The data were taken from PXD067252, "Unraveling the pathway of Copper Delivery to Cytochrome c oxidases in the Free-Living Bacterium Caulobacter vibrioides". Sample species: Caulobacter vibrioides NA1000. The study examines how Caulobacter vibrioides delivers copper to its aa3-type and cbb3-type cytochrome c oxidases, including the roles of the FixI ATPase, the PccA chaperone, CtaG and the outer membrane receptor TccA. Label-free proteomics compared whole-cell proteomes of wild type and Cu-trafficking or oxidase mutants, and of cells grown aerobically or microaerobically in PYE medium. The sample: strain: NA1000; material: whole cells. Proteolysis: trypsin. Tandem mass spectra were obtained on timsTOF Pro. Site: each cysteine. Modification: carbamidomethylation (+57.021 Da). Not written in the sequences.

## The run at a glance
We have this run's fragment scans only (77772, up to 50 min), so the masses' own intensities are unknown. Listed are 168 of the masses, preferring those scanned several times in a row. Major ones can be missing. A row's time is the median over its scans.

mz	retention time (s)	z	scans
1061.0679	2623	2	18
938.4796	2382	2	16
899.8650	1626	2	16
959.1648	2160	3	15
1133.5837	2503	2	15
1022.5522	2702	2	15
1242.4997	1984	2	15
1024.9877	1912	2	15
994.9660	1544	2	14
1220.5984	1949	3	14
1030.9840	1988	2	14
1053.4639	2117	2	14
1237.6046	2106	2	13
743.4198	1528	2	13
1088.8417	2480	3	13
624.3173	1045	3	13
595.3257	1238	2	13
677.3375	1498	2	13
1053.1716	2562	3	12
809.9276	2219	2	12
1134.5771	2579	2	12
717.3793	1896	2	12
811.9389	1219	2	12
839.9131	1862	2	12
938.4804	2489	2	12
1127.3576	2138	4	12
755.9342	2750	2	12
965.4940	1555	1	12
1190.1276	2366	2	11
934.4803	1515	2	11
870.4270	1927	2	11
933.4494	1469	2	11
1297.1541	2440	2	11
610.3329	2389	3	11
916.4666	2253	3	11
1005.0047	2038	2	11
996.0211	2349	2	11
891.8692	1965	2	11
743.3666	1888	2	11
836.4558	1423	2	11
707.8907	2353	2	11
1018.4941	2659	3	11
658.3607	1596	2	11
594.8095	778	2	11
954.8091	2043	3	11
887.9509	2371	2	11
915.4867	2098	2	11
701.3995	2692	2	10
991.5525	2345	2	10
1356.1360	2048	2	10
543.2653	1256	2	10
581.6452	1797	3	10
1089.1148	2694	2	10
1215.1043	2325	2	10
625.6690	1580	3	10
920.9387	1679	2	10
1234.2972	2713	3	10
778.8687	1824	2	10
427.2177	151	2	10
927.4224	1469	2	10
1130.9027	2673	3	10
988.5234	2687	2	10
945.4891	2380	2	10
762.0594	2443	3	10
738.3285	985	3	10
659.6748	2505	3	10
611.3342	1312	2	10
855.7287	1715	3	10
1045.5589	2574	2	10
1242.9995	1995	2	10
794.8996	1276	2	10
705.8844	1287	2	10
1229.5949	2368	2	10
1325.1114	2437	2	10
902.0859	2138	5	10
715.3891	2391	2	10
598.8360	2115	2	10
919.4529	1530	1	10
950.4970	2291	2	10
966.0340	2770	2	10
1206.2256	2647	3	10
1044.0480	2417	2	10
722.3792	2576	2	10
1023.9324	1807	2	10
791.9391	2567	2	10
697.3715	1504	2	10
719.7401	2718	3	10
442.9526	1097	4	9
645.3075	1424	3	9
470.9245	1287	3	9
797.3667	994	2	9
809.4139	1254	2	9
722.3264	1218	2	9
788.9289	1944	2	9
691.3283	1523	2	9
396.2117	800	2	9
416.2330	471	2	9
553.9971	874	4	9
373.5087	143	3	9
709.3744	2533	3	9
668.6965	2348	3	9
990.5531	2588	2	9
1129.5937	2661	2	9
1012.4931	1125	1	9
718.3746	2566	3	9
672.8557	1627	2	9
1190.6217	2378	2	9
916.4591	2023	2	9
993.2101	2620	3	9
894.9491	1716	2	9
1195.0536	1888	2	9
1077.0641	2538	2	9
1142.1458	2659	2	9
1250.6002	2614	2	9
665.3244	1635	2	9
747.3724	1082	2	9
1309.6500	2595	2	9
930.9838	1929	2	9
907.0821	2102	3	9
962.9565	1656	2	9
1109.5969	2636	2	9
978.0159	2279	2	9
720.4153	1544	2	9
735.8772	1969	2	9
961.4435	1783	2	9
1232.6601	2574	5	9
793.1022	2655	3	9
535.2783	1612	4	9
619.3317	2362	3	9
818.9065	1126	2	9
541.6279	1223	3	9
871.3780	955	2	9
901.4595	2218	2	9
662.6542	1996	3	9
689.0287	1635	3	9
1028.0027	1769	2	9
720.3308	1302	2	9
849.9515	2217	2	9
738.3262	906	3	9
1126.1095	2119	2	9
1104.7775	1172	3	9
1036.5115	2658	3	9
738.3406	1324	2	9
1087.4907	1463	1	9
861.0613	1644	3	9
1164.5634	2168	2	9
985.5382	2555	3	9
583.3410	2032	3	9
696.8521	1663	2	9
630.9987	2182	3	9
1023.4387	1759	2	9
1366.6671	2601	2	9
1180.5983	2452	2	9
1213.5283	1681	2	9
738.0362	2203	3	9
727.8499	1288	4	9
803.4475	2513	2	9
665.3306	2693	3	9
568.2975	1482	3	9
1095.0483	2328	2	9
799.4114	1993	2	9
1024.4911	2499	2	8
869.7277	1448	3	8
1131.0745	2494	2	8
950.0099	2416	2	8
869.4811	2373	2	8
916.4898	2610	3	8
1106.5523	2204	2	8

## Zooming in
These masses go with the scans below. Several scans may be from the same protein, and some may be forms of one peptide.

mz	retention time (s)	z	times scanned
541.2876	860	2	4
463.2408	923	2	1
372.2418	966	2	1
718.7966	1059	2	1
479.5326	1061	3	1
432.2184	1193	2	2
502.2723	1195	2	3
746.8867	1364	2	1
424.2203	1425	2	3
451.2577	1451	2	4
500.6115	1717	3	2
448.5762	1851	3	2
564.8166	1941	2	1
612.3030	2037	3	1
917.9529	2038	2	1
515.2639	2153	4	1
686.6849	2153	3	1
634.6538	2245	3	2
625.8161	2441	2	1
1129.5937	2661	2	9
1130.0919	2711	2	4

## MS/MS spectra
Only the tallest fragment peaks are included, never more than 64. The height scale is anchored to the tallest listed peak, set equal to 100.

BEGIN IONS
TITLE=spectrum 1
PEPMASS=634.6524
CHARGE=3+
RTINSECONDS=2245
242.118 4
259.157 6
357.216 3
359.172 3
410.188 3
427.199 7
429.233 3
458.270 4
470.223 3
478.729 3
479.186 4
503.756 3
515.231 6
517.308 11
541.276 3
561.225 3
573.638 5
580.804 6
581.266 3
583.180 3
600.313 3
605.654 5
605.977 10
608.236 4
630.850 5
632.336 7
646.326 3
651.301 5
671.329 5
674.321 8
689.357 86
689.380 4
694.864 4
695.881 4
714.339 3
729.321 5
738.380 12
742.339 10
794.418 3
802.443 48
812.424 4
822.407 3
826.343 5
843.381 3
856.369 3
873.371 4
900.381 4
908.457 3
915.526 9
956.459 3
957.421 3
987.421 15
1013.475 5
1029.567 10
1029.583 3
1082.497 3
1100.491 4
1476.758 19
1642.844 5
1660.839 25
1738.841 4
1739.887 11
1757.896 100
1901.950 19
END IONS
Best candidate: SGPGQSEVMNIIGDVKDR (confident)
Peaks accounted for: {"y4": 517.308, "y4 2+": 259.157, "y5": 632.336, "y6": 689.357, "y7": 802.443, "y8": 915.526, "y8 2+": 458.270, "y9": 1029.567, "y10 2+": 580.804, "y12 2+": 694.864, "y13 2+": 738.380, "y15": 1660.839, "y16": 1757.896, "b3": 242.118, "b5": 427.199, "b8": 742.339, "b9": 873.371, "b10": 987.421, "b11": 1100.491, "y15-H2O": 1642.844, "y15-NH3 2+": 822.407, "y16-H2O": 1739.887, "b11-H2O": 1082.497, "a8": 714.339, "precursor": 1901.950, "MNI internal": 359.172}

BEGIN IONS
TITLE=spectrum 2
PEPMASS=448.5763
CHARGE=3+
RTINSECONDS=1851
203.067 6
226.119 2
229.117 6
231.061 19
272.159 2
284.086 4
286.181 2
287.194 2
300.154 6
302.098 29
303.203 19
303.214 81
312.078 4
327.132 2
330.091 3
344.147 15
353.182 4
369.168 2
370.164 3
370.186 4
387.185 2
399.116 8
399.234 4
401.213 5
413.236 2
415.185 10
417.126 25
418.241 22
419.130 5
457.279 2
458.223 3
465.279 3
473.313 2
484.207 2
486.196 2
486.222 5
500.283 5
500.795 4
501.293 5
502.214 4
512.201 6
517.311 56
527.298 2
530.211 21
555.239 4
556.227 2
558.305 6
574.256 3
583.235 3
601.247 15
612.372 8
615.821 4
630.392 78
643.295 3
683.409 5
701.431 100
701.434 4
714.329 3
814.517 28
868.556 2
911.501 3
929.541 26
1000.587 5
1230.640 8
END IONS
Best candidate: LDDADLAIVDKR (confident)
Peaks accounted for: {"y2": 303.214, "y3": 418.241, "y4": 517.311, "y5": 630.392, "y6": 701.431, "y7": 814.517, "y8": 929.541, "y8 2+": 465.279, "y9": 1000.587, "y9 2+": 500.795, "y10 2+": 558.305, "y11": 1230.640, "y11 2+": 615.821, "b2": 229.117, "b3": 344.147, "b4": 415.185, "b5": 530.211, "b6": 643.295, "b7": 714.329, "y3-NH3": 401.213, "y4-NH3": 500.283, "y5-H2O": 612.372, "y6-H2O": 683.409, "b5-H2O": 512.201, "a4": 387.185, "a5": 502.214, "DD-CO internal": 203.067, "DD internal": 231.061, "ADL internal": 300.154, "DDA internal": 302.098, "DDAD internal": 417.126}

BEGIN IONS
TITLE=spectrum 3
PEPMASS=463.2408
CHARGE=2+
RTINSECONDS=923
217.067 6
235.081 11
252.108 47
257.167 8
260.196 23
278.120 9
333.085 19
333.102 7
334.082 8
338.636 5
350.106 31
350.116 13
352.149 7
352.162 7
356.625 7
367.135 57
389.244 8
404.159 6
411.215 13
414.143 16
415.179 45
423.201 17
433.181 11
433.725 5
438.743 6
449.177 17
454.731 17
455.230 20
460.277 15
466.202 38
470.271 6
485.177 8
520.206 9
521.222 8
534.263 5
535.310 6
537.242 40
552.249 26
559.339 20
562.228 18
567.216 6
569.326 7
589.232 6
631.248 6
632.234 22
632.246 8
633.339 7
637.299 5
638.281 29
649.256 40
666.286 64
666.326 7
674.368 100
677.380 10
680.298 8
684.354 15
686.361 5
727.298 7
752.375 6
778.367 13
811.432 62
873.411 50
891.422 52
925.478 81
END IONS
Best candidate: NHDVAELK (confident)
Peaks accounted for: {"y2": 260.196, "y3": 389.244, "y4": 460.277, "y5": 559.339, "y6": 674.368, "y7": 811.432, "b2": 252.108, "b3": 367.135, "b4": 466.202, "b5": 537.242, "b6": 666.286, "b2-NH3": 235.081, "b3-NH3": 350.106, "b4-NH3": 449.177, "b5-NH3": 520.206, "b6-NH3": 649.256, "precursor-NH3 2+": 454.731, "precursor": 925.478, "HDV internal": 352.162, "DVAE internal": 415.179, "HDVA internal": 423.201}

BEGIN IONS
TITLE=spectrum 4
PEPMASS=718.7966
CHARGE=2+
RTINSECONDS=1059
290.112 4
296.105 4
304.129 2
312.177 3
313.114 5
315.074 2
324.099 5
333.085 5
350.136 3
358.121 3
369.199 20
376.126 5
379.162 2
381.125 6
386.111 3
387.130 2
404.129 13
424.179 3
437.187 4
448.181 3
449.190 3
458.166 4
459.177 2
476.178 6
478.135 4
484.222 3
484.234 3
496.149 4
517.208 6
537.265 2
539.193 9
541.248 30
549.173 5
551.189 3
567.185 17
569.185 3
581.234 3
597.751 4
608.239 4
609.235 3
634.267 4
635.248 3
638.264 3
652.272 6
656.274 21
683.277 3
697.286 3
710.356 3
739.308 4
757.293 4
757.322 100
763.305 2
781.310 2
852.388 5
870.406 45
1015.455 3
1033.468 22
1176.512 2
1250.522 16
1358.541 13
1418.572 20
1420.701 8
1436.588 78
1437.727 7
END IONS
Best candidate: ADGCYITDGDGHR (confident)
Peaks accounted for: {"y2": 312.177, "y3": 369.199, "y4": 484.222, "y5": 541.248, "y6": 656.274, "y7": 757.322, "y7 2+": 379.162, "y8": 870.406, "y9": 1033.468, "y11": 1250.522, "y12 2+": 683.277, "b5": 567.185, "b7": 781.310, "y6-H2O": 638.264, "y7-H2O": 739.308, "y8-H2O": 852.388, "y9-H2O": 1015.455, "b4-H2O": 386.111, "b5-H2O": 549.173, "b7-H2O": 763.305, "a5": 539.193, "precursor": 1436.588, "CY-CO internal": 296.105, "CY internal": 324.099, "DGC internal": 333.085, "GCY internal": 381.125, "CYI internal": 437.187, "DGCY internal": 496.149}

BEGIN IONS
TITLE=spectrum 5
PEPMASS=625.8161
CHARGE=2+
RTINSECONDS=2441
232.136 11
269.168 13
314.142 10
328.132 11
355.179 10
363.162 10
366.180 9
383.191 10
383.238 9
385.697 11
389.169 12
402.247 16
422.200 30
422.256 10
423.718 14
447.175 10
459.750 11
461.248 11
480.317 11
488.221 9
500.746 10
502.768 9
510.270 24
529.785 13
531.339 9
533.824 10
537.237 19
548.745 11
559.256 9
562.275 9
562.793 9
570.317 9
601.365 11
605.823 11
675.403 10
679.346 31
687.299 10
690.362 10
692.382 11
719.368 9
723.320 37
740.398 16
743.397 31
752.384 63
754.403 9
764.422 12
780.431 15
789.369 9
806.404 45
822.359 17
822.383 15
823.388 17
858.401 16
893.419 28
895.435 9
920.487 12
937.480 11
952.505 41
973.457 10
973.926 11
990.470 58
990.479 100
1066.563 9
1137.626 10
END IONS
Best candidate: FLPAVWDSMGK (confident)
Peaks accounted for: {"y4": 422.200, "y5": 537.237, "y6": 723.320, "y7": 822.383, "y8": 893.419, "y9": 990.470, "y9-NH3": 973.457}

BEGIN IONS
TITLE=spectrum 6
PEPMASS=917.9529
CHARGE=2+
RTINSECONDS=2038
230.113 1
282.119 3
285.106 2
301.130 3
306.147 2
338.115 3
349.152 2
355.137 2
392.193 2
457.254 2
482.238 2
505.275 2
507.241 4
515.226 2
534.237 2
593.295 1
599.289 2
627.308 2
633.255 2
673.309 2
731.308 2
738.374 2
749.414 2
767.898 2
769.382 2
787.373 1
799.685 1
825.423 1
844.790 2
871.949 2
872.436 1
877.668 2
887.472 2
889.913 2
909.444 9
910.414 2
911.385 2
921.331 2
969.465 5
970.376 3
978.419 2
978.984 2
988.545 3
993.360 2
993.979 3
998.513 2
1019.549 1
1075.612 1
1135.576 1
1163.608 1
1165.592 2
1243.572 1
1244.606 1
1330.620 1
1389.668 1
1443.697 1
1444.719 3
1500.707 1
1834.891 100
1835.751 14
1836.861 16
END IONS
Best candidate: WNAYHGSTVAGVSLGGMK (probable)
Peaks accounted for: {"y4": 392.193, "y5": 505.275, "y11": 1019.549, "y13": 1163.608, "y16 2+": 767.898, "b2": 301.130, "b12": 1243.572, "b13": 1330.620, "b14": 1443.697, "b15": 1500.707, "b3-NH3": 355.137, "precursor-NH3 2+": 909.444, "precursor": 1834.891}

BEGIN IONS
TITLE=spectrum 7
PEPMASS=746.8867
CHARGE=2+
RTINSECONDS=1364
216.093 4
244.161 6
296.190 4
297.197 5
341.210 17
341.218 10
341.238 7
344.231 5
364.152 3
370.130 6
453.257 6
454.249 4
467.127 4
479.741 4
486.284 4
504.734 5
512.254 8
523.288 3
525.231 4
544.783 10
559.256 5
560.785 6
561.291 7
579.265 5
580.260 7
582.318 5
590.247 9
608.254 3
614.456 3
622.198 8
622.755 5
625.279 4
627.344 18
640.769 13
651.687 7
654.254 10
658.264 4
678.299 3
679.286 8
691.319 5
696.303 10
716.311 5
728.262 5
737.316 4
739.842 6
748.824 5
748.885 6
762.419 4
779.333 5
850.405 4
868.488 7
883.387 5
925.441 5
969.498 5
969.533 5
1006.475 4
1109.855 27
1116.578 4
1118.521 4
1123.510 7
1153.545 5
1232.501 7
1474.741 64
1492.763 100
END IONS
Best candidate: QLMDHAVAGTQPPK (probable)
Peaks accounted for: {"y3": 341.218, "y6": 627.344, "y9": 868.488, "y11 2+": 560.785, "b5": 625.279, "b6": 696.303, "b5-NH3": 608.254, "b6-H2O": 678.299, "b6-NH3": 679.286, "b10-H2O": 1006.475, "precursor": 1492.763, "y11 2+ 13C": 561.291}

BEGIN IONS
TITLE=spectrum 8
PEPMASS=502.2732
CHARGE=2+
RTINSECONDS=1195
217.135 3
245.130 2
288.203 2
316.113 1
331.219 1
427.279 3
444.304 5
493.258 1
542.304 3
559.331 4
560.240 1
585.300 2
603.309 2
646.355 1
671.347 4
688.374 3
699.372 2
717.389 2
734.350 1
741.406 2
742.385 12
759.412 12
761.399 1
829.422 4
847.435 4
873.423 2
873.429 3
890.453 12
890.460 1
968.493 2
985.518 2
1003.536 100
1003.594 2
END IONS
Best candidate: LMAEDIRR (confident)
Peaks accounted for: {"y2": 331.219, "y3": 444.304, "y4": 559.331, "y5": 688.374, "y6": 759.412, "y7": 890.453, "b2": 245.130, "b5": 560.240, "b7": 829.422, "y3-NH3": 427.279, "y4-NH3": 542.304, "y5-NH3": 671.347, "y6-H2O": 741.406, "y6-NH3": 742.385, "y7-NH3": 873.423, "a2": 217.135, "precursor": 1003.536, "AED internal": 316.113}

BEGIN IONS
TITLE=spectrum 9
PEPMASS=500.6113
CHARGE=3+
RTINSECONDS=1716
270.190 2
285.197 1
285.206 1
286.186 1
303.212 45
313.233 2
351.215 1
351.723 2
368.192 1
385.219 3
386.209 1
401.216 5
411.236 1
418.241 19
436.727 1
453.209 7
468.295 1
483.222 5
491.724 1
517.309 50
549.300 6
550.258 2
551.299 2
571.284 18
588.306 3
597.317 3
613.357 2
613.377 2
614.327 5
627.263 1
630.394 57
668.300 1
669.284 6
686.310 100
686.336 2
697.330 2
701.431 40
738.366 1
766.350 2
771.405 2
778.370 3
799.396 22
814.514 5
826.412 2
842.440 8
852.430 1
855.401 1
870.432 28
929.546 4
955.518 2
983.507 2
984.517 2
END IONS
Compared with scan 2, the neutral mass is about 156.11 Da heavier. The peaks in common include that scan's y2, y3, y4, y5, y6, y7 and y8. Shifted by that mass: that scan's b2 to 385.219 (b3 here), b4 to 571.284 (b5 here), b5 to 686.310 (b6 here), b6 to 799.396 (b7 here), b7 to 870.432 (b8 here).
Best candidate: RLDDADLAIVDKR (confident)
Peaks accounted for: {"y2": 303.212, "y3": 418.241, "y4": 517.309, "y5": 630.394, "y6": 701.431, "y6 2+": 351.215, "y7": 814.514, "y8": 929.546, "b2": 270.190, "b3": 385.219, "b5": 571.284, "b6": 686.310, "b7": 799.396, "b8": 870.432, "b9": 983.507, "y2-NH3": 286.186, "y3-NH3": 401.216, "y10-H2O 2+": 549.300, "b3-NH3": 368.192, "b4-NH3": 483.222, "b6-H2O": 668.300, "b6-NH3": 669.284, "a7": 771.405, "a8": 842.440, "a9": 955.518, "b9 13C": 984.517}

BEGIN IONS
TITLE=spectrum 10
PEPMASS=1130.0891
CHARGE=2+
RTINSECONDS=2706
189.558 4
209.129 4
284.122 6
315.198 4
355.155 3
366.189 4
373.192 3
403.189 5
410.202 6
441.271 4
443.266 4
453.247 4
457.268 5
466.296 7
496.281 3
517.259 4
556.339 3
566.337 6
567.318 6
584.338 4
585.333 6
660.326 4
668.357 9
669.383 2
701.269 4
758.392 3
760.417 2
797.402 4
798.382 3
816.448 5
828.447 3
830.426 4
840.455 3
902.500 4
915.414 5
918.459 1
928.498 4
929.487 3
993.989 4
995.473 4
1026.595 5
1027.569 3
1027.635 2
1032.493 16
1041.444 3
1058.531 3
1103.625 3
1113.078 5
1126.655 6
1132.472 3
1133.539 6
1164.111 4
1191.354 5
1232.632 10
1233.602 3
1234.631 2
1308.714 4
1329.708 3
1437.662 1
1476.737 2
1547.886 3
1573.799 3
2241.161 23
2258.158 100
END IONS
Best candidate: VAN(deam)SVLTELVVTDSIEASDPAK (possible)
Peaks accounted for: {"y3": 315.198, "y5": 517.259, "y8": 830.426, "y10": 1032.493, "y11": 1133.539, "y15": 1573.799, "b6": 585.333, "b9": 928.498, "b10": 1027.569, "b11": 1126.655, "b4-H2O": 355.155, "b6-H2O": 567.318, "b7-H2O": 668.357, "b8-H2O": 797.402, "b8-NH3": 798.382, "DPA internal": 284.122, "ELVV internal": 441.271, "LTEL internal": 457.268}

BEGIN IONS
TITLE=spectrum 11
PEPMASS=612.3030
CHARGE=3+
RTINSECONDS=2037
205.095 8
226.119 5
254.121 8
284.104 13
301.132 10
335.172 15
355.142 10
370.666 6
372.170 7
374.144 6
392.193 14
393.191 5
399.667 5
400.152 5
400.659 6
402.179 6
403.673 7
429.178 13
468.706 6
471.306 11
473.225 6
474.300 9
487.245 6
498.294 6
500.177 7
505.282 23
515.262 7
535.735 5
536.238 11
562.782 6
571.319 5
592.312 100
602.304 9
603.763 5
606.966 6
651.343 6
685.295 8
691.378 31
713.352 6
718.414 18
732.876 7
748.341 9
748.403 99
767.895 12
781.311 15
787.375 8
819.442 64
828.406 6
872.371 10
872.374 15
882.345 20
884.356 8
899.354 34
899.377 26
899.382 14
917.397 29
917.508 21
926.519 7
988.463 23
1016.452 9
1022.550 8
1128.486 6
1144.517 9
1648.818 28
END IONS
Same neutral mass as scan 6, in a different charge state and at about the same time. Shared peaks include that scan's b2, y4, y5 and y16 2+.
Best candidate: WNAYHGSTVAGVSLGGMK (confident)
Peaks accounted for: {"y3": 335.172, "y4": 392.193, "y5": 505.282, "y6": 592.312, "y7": 691.378, "y8": 748.403, "y9": 819.442, "y16 2+": 767.895, "y17": 1648.818, "b2": 301.132, "b3": 372.170, "b8": 917.397, "b9": 1016.452, "b11": 1144.517, "b2-NH3": 284.104, "b3-NH3": 355.142, "b7-H2O 2+": 399.667, "b8-H2O": 899.377, "b10-NH3 2+": 535.735, "b14-H2O 2+": 713.352, "a9": 988.463}

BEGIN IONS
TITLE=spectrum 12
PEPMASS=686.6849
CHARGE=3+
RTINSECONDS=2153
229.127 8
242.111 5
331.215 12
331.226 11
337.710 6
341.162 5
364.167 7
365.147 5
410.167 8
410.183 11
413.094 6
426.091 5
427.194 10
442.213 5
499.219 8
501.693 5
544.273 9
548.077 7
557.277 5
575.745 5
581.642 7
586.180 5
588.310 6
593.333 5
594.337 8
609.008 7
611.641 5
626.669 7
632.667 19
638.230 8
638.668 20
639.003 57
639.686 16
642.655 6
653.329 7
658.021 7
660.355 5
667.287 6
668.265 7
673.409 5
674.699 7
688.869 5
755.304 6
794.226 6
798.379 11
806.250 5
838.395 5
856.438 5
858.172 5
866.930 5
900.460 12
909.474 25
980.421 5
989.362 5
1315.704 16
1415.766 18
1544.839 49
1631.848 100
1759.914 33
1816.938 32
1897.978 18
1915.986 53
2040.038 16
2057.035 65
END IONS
Against scan 1, this peptide measures about 156.10 Da heavier. The peaks in common include that scan's b3 and b5. Moved by the same mass: that scan's y4 to 673.409 (y5 here), y15 to 1816.938 (y16 here).
Best candidate: SGPGQSEVMNIIGDVKDRR (probable)
Peaks accounted for: {"y2": 331.215, "y5": 673.409, "y10 2+": 593.333, "y12": 1415.766, "y13": 1544.839, "y14": 1631.848, "y15": 1759.914, "y16": 1816.938, "y17 3+": 638.668, "b3": 242.111, "b5": 427.194, "y16-NH3 2+": 900.460, "b5-NH3": 410.167, "b16-NH3 2+": 798.379}

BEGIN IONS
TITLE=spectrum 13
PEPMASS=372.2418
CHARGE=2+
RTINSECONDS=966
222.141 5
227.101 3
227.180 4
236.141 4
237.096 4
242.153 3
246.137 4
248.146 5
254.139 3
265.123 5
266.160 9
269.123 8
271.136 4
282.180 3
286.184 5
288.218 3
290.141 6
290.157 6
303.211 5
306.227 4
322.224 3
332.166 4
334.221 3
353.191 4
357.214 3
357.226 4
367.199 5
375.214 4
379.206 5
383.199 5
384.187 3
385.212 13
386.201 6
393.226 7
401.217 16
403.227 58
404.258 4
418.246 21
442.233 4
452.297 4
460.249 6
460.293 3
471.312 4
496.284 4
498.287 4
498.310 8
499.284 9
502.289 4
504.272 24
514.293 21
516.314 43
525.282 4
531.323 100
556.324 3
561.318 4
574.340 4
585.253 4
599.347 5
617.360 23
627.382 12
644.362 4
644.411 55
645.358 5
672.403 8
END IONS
Best candidate: unidentified

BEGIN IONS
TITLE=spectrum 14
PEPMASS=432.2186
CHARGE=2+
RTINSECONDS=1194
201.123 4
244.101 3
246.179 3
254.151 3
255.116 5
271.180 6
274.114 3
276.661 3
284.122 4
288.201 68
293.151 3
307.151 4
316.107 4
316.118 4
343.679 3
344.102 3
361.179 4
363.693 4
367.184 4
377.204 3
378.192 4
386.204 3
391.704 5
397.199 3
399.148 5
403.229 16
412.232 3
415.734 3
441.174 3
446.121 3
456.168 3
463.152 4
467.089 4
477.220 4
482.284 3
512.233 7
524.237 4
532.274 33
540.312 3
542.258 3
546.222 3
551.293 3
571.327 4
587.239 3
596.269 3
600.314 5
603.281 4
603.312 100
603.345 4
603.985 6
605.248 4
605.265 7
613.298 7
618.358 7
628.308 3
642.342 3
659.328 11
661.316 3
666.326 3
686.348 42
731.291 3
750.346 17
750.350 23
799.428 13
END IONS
Best candidate: LM(ox)AEDIR (confident)
Peaks accounted for: {"y2": 288.201, "y3": 403.229, "y4": 532.274, "y5": 603.312, "y6": 750.346, "y2-NH3": 271.180, "y3-NH3": 386.204, "y5-H2O 2+": 293.151, "y6-CH4SO": 686.348, "b5-CH4SO": 512.233, "M(ox)AED internal": 463.152}

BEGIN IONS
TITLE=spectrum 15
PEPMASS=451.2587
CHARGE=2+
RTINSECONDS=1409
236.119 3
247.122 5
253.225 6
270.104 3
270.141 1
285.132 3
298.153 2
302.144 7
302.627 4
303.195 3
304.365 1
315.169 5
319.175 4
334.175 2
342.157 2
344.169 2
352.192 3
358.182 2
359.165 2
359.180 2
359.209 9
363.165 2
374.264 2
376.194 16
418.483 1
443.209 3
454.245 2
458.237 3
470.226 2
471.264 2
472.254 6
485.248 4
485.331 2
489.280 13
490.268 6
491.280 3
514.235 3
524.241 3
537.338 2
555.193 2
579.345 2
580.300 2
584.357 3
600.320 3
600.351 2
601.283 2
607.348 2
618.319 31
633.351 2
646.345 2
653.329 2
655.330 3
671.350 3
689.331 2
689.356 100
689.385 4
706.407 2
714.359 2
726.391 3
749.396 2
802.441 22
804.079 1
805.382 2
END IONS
Best candidate: VIAELGGSR (confident)
Peaks accounted for: {"y3": 319.175, "y4": 376.194, "y5": 489.280, "y6": 618.319, "y7": 689.356, "y8": 802.441, "y3-NH3": 302.144, "y4-H2O": 358.182, "y4-NH3": 359.165, "y5-H2O": 471.264, "y5-NH3": 472.254, "y7-H2O": 671.350, "LGGS internal": 315.169}

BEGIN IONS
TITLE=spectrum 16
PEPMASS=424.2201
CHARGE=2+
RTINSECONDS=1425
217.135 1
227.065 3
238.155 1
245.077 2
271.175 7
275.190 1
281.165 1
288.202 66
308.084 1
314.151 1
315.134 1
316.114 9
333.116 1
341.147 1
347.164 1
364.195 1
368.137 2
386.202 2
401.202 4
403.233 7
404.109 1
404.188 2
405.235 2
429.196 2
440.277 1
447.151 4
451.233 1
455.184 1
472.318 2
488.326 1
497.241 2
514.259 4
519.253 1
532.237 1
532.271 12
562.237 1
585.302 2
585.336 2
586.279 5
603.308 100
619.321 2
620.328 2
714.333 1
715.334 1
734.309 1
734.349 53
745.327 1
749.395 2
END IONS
Relative to scan 14, the neutral mass is about 16.00 Da lighter. Recurring here: scan 14's y2, y3, y4 and y5. Moved by the same mass: that scan's y6 to 734.349.
Best candidate: LMAEDIR (confident)
Peaks accounted for: {"y2": 288.202, "y3": 403.233, "y4": 532.271, "y5": 603.308, "y6": 734.349, "y2-NH3": 271.175, "y3-NH3": 386.202, "y4-H2O": 514.259, "y5-H2O": 585.302, "y5-NH3": 586.279, "a2": 217.135, "ED-H2O internal": 227.065, "ED internal": 245.077, "AED internal": 316.114, "AEDI internal": 429.196, "MAED internal": 447.151}

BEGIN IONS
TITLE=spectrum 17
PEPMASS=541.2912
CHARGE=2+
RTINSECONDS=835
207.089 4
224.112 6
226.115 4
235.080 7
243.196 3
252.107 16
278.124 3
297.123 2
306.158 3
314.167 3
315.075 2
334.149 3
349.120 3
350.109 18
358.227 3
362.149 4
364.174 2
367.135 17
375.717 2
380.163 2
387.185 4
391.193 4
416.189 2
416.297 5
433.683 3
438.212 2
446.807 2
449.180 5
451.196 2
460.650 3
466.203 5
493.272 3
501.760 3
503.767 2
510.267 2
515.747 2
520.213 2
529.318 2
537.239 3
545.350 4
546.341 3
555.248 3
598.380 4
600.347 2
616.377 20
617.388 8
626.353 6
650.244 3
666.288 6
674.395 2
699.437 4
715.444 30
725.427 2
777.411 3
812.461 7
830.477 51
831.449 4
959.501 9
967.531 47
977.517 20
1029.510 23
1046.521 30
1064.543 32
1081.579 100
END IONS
Compared with scan 3, the neutral mass is about 156.10 Da heavier. Recurring here: that scan's b2, b3, b4, b5 and b6. Moved by the same mass: that scan's y2 to 416.297 (y3 here), y4 to 616.377 (y5 here), y5 to 715.444 (y6 here), y6 to 830.477 (y7 here), y7 to 967.531 (y8 here).
Best candidate: NHDVAELKR (confident)
Peaks accounted for: {"y3": 416.297, "y5": 616.377, "y6": 715.444, "y6 2+": 358.227, "y7": 830.477, "y8": 967.531, "b2": 252.107, "b3": 367.135, "b4": 466.203, "b5": 537.239, "b6": 666.288, "y7-H2O": 812.461, "b2-NH3": 235.080, "b3-NH3": 350.109, "b4-NH3": 449.180, "b5-NH3": 520.213, "a2": 224.112, "precursor": 1081.579}

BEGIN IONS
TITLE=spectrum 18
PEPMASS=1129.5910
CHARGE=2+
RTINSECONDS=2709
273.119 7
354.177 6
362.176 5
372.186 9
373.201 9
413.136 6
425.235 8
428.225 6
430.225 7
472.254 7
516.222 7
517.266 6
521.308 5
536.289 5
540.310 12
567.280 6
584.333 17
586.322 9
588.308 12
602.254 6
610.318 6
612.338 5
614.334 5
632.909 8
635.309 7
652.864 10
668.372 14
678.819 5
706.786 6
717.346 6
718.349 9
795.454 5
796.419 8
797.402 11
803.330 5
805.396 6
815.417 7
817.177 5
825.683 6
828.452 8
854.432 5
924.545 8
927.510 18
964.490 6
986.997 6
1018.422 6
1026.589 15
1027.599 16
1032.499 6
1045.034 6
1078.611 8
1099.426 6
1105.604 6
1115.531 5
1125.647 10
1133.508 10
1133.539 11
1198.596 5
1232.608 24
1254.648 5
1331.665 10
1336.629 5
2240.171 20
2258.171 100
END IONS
Best candidate: VANSVLTELVVTDSIEASDPAK (probable)
Peaks accounted for: {"y4": 430.225, "y5": 517.266, "y6": 588.308, "y7": 717.346, "y10": 1032.499, "y11": 1133.539, "y11 2+": 567.280, "y12": 1232.608, "y13": 1331.665, "b4": 372.186, "b6": 584.333, "b9": 927.510, "b10": 1026.589, "b11": 1125.647, "y11-H2O": 1115.531, "b4-H2O": 354.177, "b7-NH3": 668.372, "b8-H2O": 796.419, "b8-NH3": 797.402, "ANS internal": 273.119, "b10 13C": 1027.599}

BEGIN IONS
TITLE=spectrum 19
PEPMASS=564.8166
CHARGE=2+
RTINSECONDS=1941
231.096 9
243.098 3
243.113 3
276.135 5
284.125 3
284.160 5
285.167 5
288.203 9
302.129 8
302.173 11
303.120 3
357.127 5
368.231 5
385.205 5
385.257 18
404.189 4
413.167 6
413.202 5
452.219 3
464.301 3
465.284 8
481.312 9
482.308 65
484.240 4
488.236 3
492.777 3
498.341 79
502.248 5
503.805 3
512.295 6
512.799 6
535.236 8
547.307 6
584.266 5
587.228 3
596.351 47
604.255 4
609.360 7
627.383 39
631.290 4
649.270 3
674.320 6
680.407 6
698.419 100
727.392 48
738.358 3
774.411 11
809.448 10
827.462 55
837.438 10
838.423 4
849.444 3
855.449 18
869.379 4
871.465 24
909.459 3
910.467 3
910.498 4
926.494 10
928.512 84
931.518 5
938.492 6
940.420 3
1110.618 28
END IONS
Best candidate: SLTEAEPILR (confident)
Peaks accounted for: {"y2": 288.203, "y4": 498.341, "y5": 627.383, "y6": 698.419, "y7": 827.462, "y8": 928.512, "b3": 302.173, "b5": 502.248, "b6": 631.290, "y4-NH3": 481.312, "y6-H2O": 680.407, "y7-H2O": 809.448, "y8-H2O": 910.498, "y9-H2O 2+": 512.295, "b3-H2O": 284.160, "b4-H2O": 413.202, "b5-H2O": 484.240, "TE internal": 231.096, "y9-H2O 2+ 13C": 512.799}
Probably mixed in: GFAQMNPPIR, 2+, precursor 565.79. Ions: b3 276.135, y3 385.257, y4 482.308, b5 535.236, y5 596.351, y6 727.392, y7 855.449, y8 926.494

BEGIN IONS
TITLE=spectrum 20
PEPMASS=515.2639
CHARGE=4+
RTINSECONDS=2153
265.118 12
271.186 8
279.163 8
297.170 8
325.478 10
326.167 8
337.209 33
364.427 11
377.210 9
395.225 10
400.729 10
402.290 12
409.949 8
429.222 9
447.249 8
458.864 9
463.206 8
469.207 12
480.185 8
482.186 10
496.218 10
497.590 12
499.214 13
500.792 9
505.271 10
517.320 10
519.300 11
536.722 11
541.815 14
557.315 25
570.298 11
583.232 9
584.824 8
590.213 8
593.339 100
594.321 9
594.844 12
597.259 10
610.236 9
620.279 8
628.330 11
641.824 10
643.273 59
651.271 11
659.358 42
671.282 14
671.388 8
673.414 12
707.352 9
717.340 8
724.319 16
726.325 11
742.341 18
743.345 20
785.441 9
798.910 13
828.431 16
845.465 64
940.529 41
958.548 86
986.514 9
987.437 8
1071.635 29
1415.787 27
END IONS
Same neutral mass as scan 12, at another charge and at about the same time. Recurring here: that scan's y5, y10 2+ and y12.
Best candidate: SGPGQSEVMNIIGDVKDRR (probable)
Peaks accounted for: {"y5": 673.414, "y5 2+": 337.209, "y7": 845.465, "y8": 958.548, "y9": 1071.635, "y10 2+": 593.339, "y12": 1415.787, "b7": 643.273, "b8": 742.341, "y3-NH3": 429.222, "y4-NH3": 557.315, "y4-NH3 2+": 279.163, "y7-NH3": 828.431, "y8-H2O": 940.529, "y10-NH3 2+": 584.824, "b6-H2O": 496.218, "PGQSE internal": 499.214}

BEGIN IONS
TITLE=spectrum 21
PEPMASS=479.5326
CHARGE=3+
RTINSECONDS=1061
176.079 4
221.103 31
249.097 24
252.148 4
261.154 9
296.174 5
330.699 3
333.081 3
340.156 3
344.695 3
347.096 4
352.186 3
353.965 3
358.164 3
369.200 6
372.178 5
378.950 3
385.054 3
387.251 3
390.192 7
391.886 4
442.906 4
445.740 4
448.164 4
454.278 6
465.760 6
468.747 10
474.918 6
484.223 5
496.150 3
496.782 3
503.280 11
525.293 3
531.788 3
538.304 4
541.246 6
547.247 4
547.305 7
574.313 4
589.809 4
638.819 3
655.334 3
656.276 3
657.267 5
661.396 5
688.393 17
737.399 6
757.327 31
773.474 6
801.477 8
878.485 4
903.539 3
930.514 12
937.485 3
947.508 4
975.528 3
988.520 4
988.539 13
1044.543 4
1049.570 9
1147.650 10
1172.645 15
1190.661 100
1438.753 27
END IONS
The same neutral mass as scan 4, at another charge and at about the same time. Recurring here: that scan's y3, y4, y5, y6 and y7.
Best candidate: ADGCYITDGDGHR (probable)
Peaks accounted for: {"y3": 369.200, "y4": 484.223, "y5": 541.246, "y6": 656.276, "y7": 757.327}

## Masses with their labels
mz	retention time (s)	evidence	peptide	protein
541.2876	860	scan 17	NHDVAELKR	Acetyl ornithine aminotransferase (A0A0H3CBV1)
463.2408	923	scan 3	NHDVAELK	Acetyl ornithine aminotransferase (A0A0H3CBV1)
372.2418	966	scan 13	not assigned	-
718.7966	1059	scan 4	ADGCYITDGDGHR	Acetyl ornithine aminotransferase (A0A0H3CBV1)
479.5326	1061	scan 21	ADGCYITDGDGHR	Acetyl ornithine aminotransferase (A0A0H3CBV1)
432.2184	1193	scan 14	LM(ox)AEDIR	prs
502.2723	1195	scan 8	LMAEDIRR	prs
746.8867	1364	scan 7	QLMDHAVAGTQPPK	OmdA-family protein (A0A0H3C7M3)
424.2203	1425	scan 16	LMAEDIR	prs
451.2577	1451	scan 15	VIAELGGSR	Acetyl ornithine aminotransferase (A0A0H3CBV1)
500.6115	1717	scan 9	RLDDADLAIVDKR	prs
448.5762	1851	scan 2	LDDADLAIVDKR	prs
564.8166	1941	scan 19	SLTEAEPILR	Acetyl ornithine aminotransferase (A0A0H3CBV1)
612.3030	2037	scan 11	WNAYHGSTVAGVSLGGMK	Acetyl ornithine aminotransferase (A0A0H3CBV1)
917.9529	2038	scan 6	WNAYHGSTVAGVSLGGMK	Acetyl ornithine aminotransferase (A0A0H3CBV1)
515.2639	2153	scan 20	SGPGQSEVMNIIGDVKDRR	prs
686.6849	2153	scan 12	SGPGQSEVMNIIGDVKDRR	prs
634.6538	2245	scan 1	SGPGQSEVMNIIGDVKDR	prs
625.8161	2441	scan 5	FLPAVWDSMGK	D-xylose 1-dehydrogenase (A0A0H3CBY5)
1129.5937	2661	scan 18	VANSVLTELVVTDSIEASDPAK	prs
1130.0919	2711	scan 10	VAN(deam)SVLTELVVTDSIEASDPAK (uncertain)	prs, if the peptide is right

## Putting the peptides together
- Scans 1, 2, 8, 9, 12, 14, 16, 18 and 20: 7 peptides of Ribose-phosphate pyrophosphokinase (prs, B8GZV1). These scans cover residues 147-154, 181-193, 195-213 and 259-280 of its 312 residues. Scan 10 may belong here too.
- Scans 3, 4, 6, 11, 15, 17, 19 and 21: 6 peptides of Acetyl ornithine aminotransferase (CCNA_03233, A0A0H3CBV1). These scans cover residues 7-15, 30-38, 43-55, 154-171 and 450-459 of its 467 residues.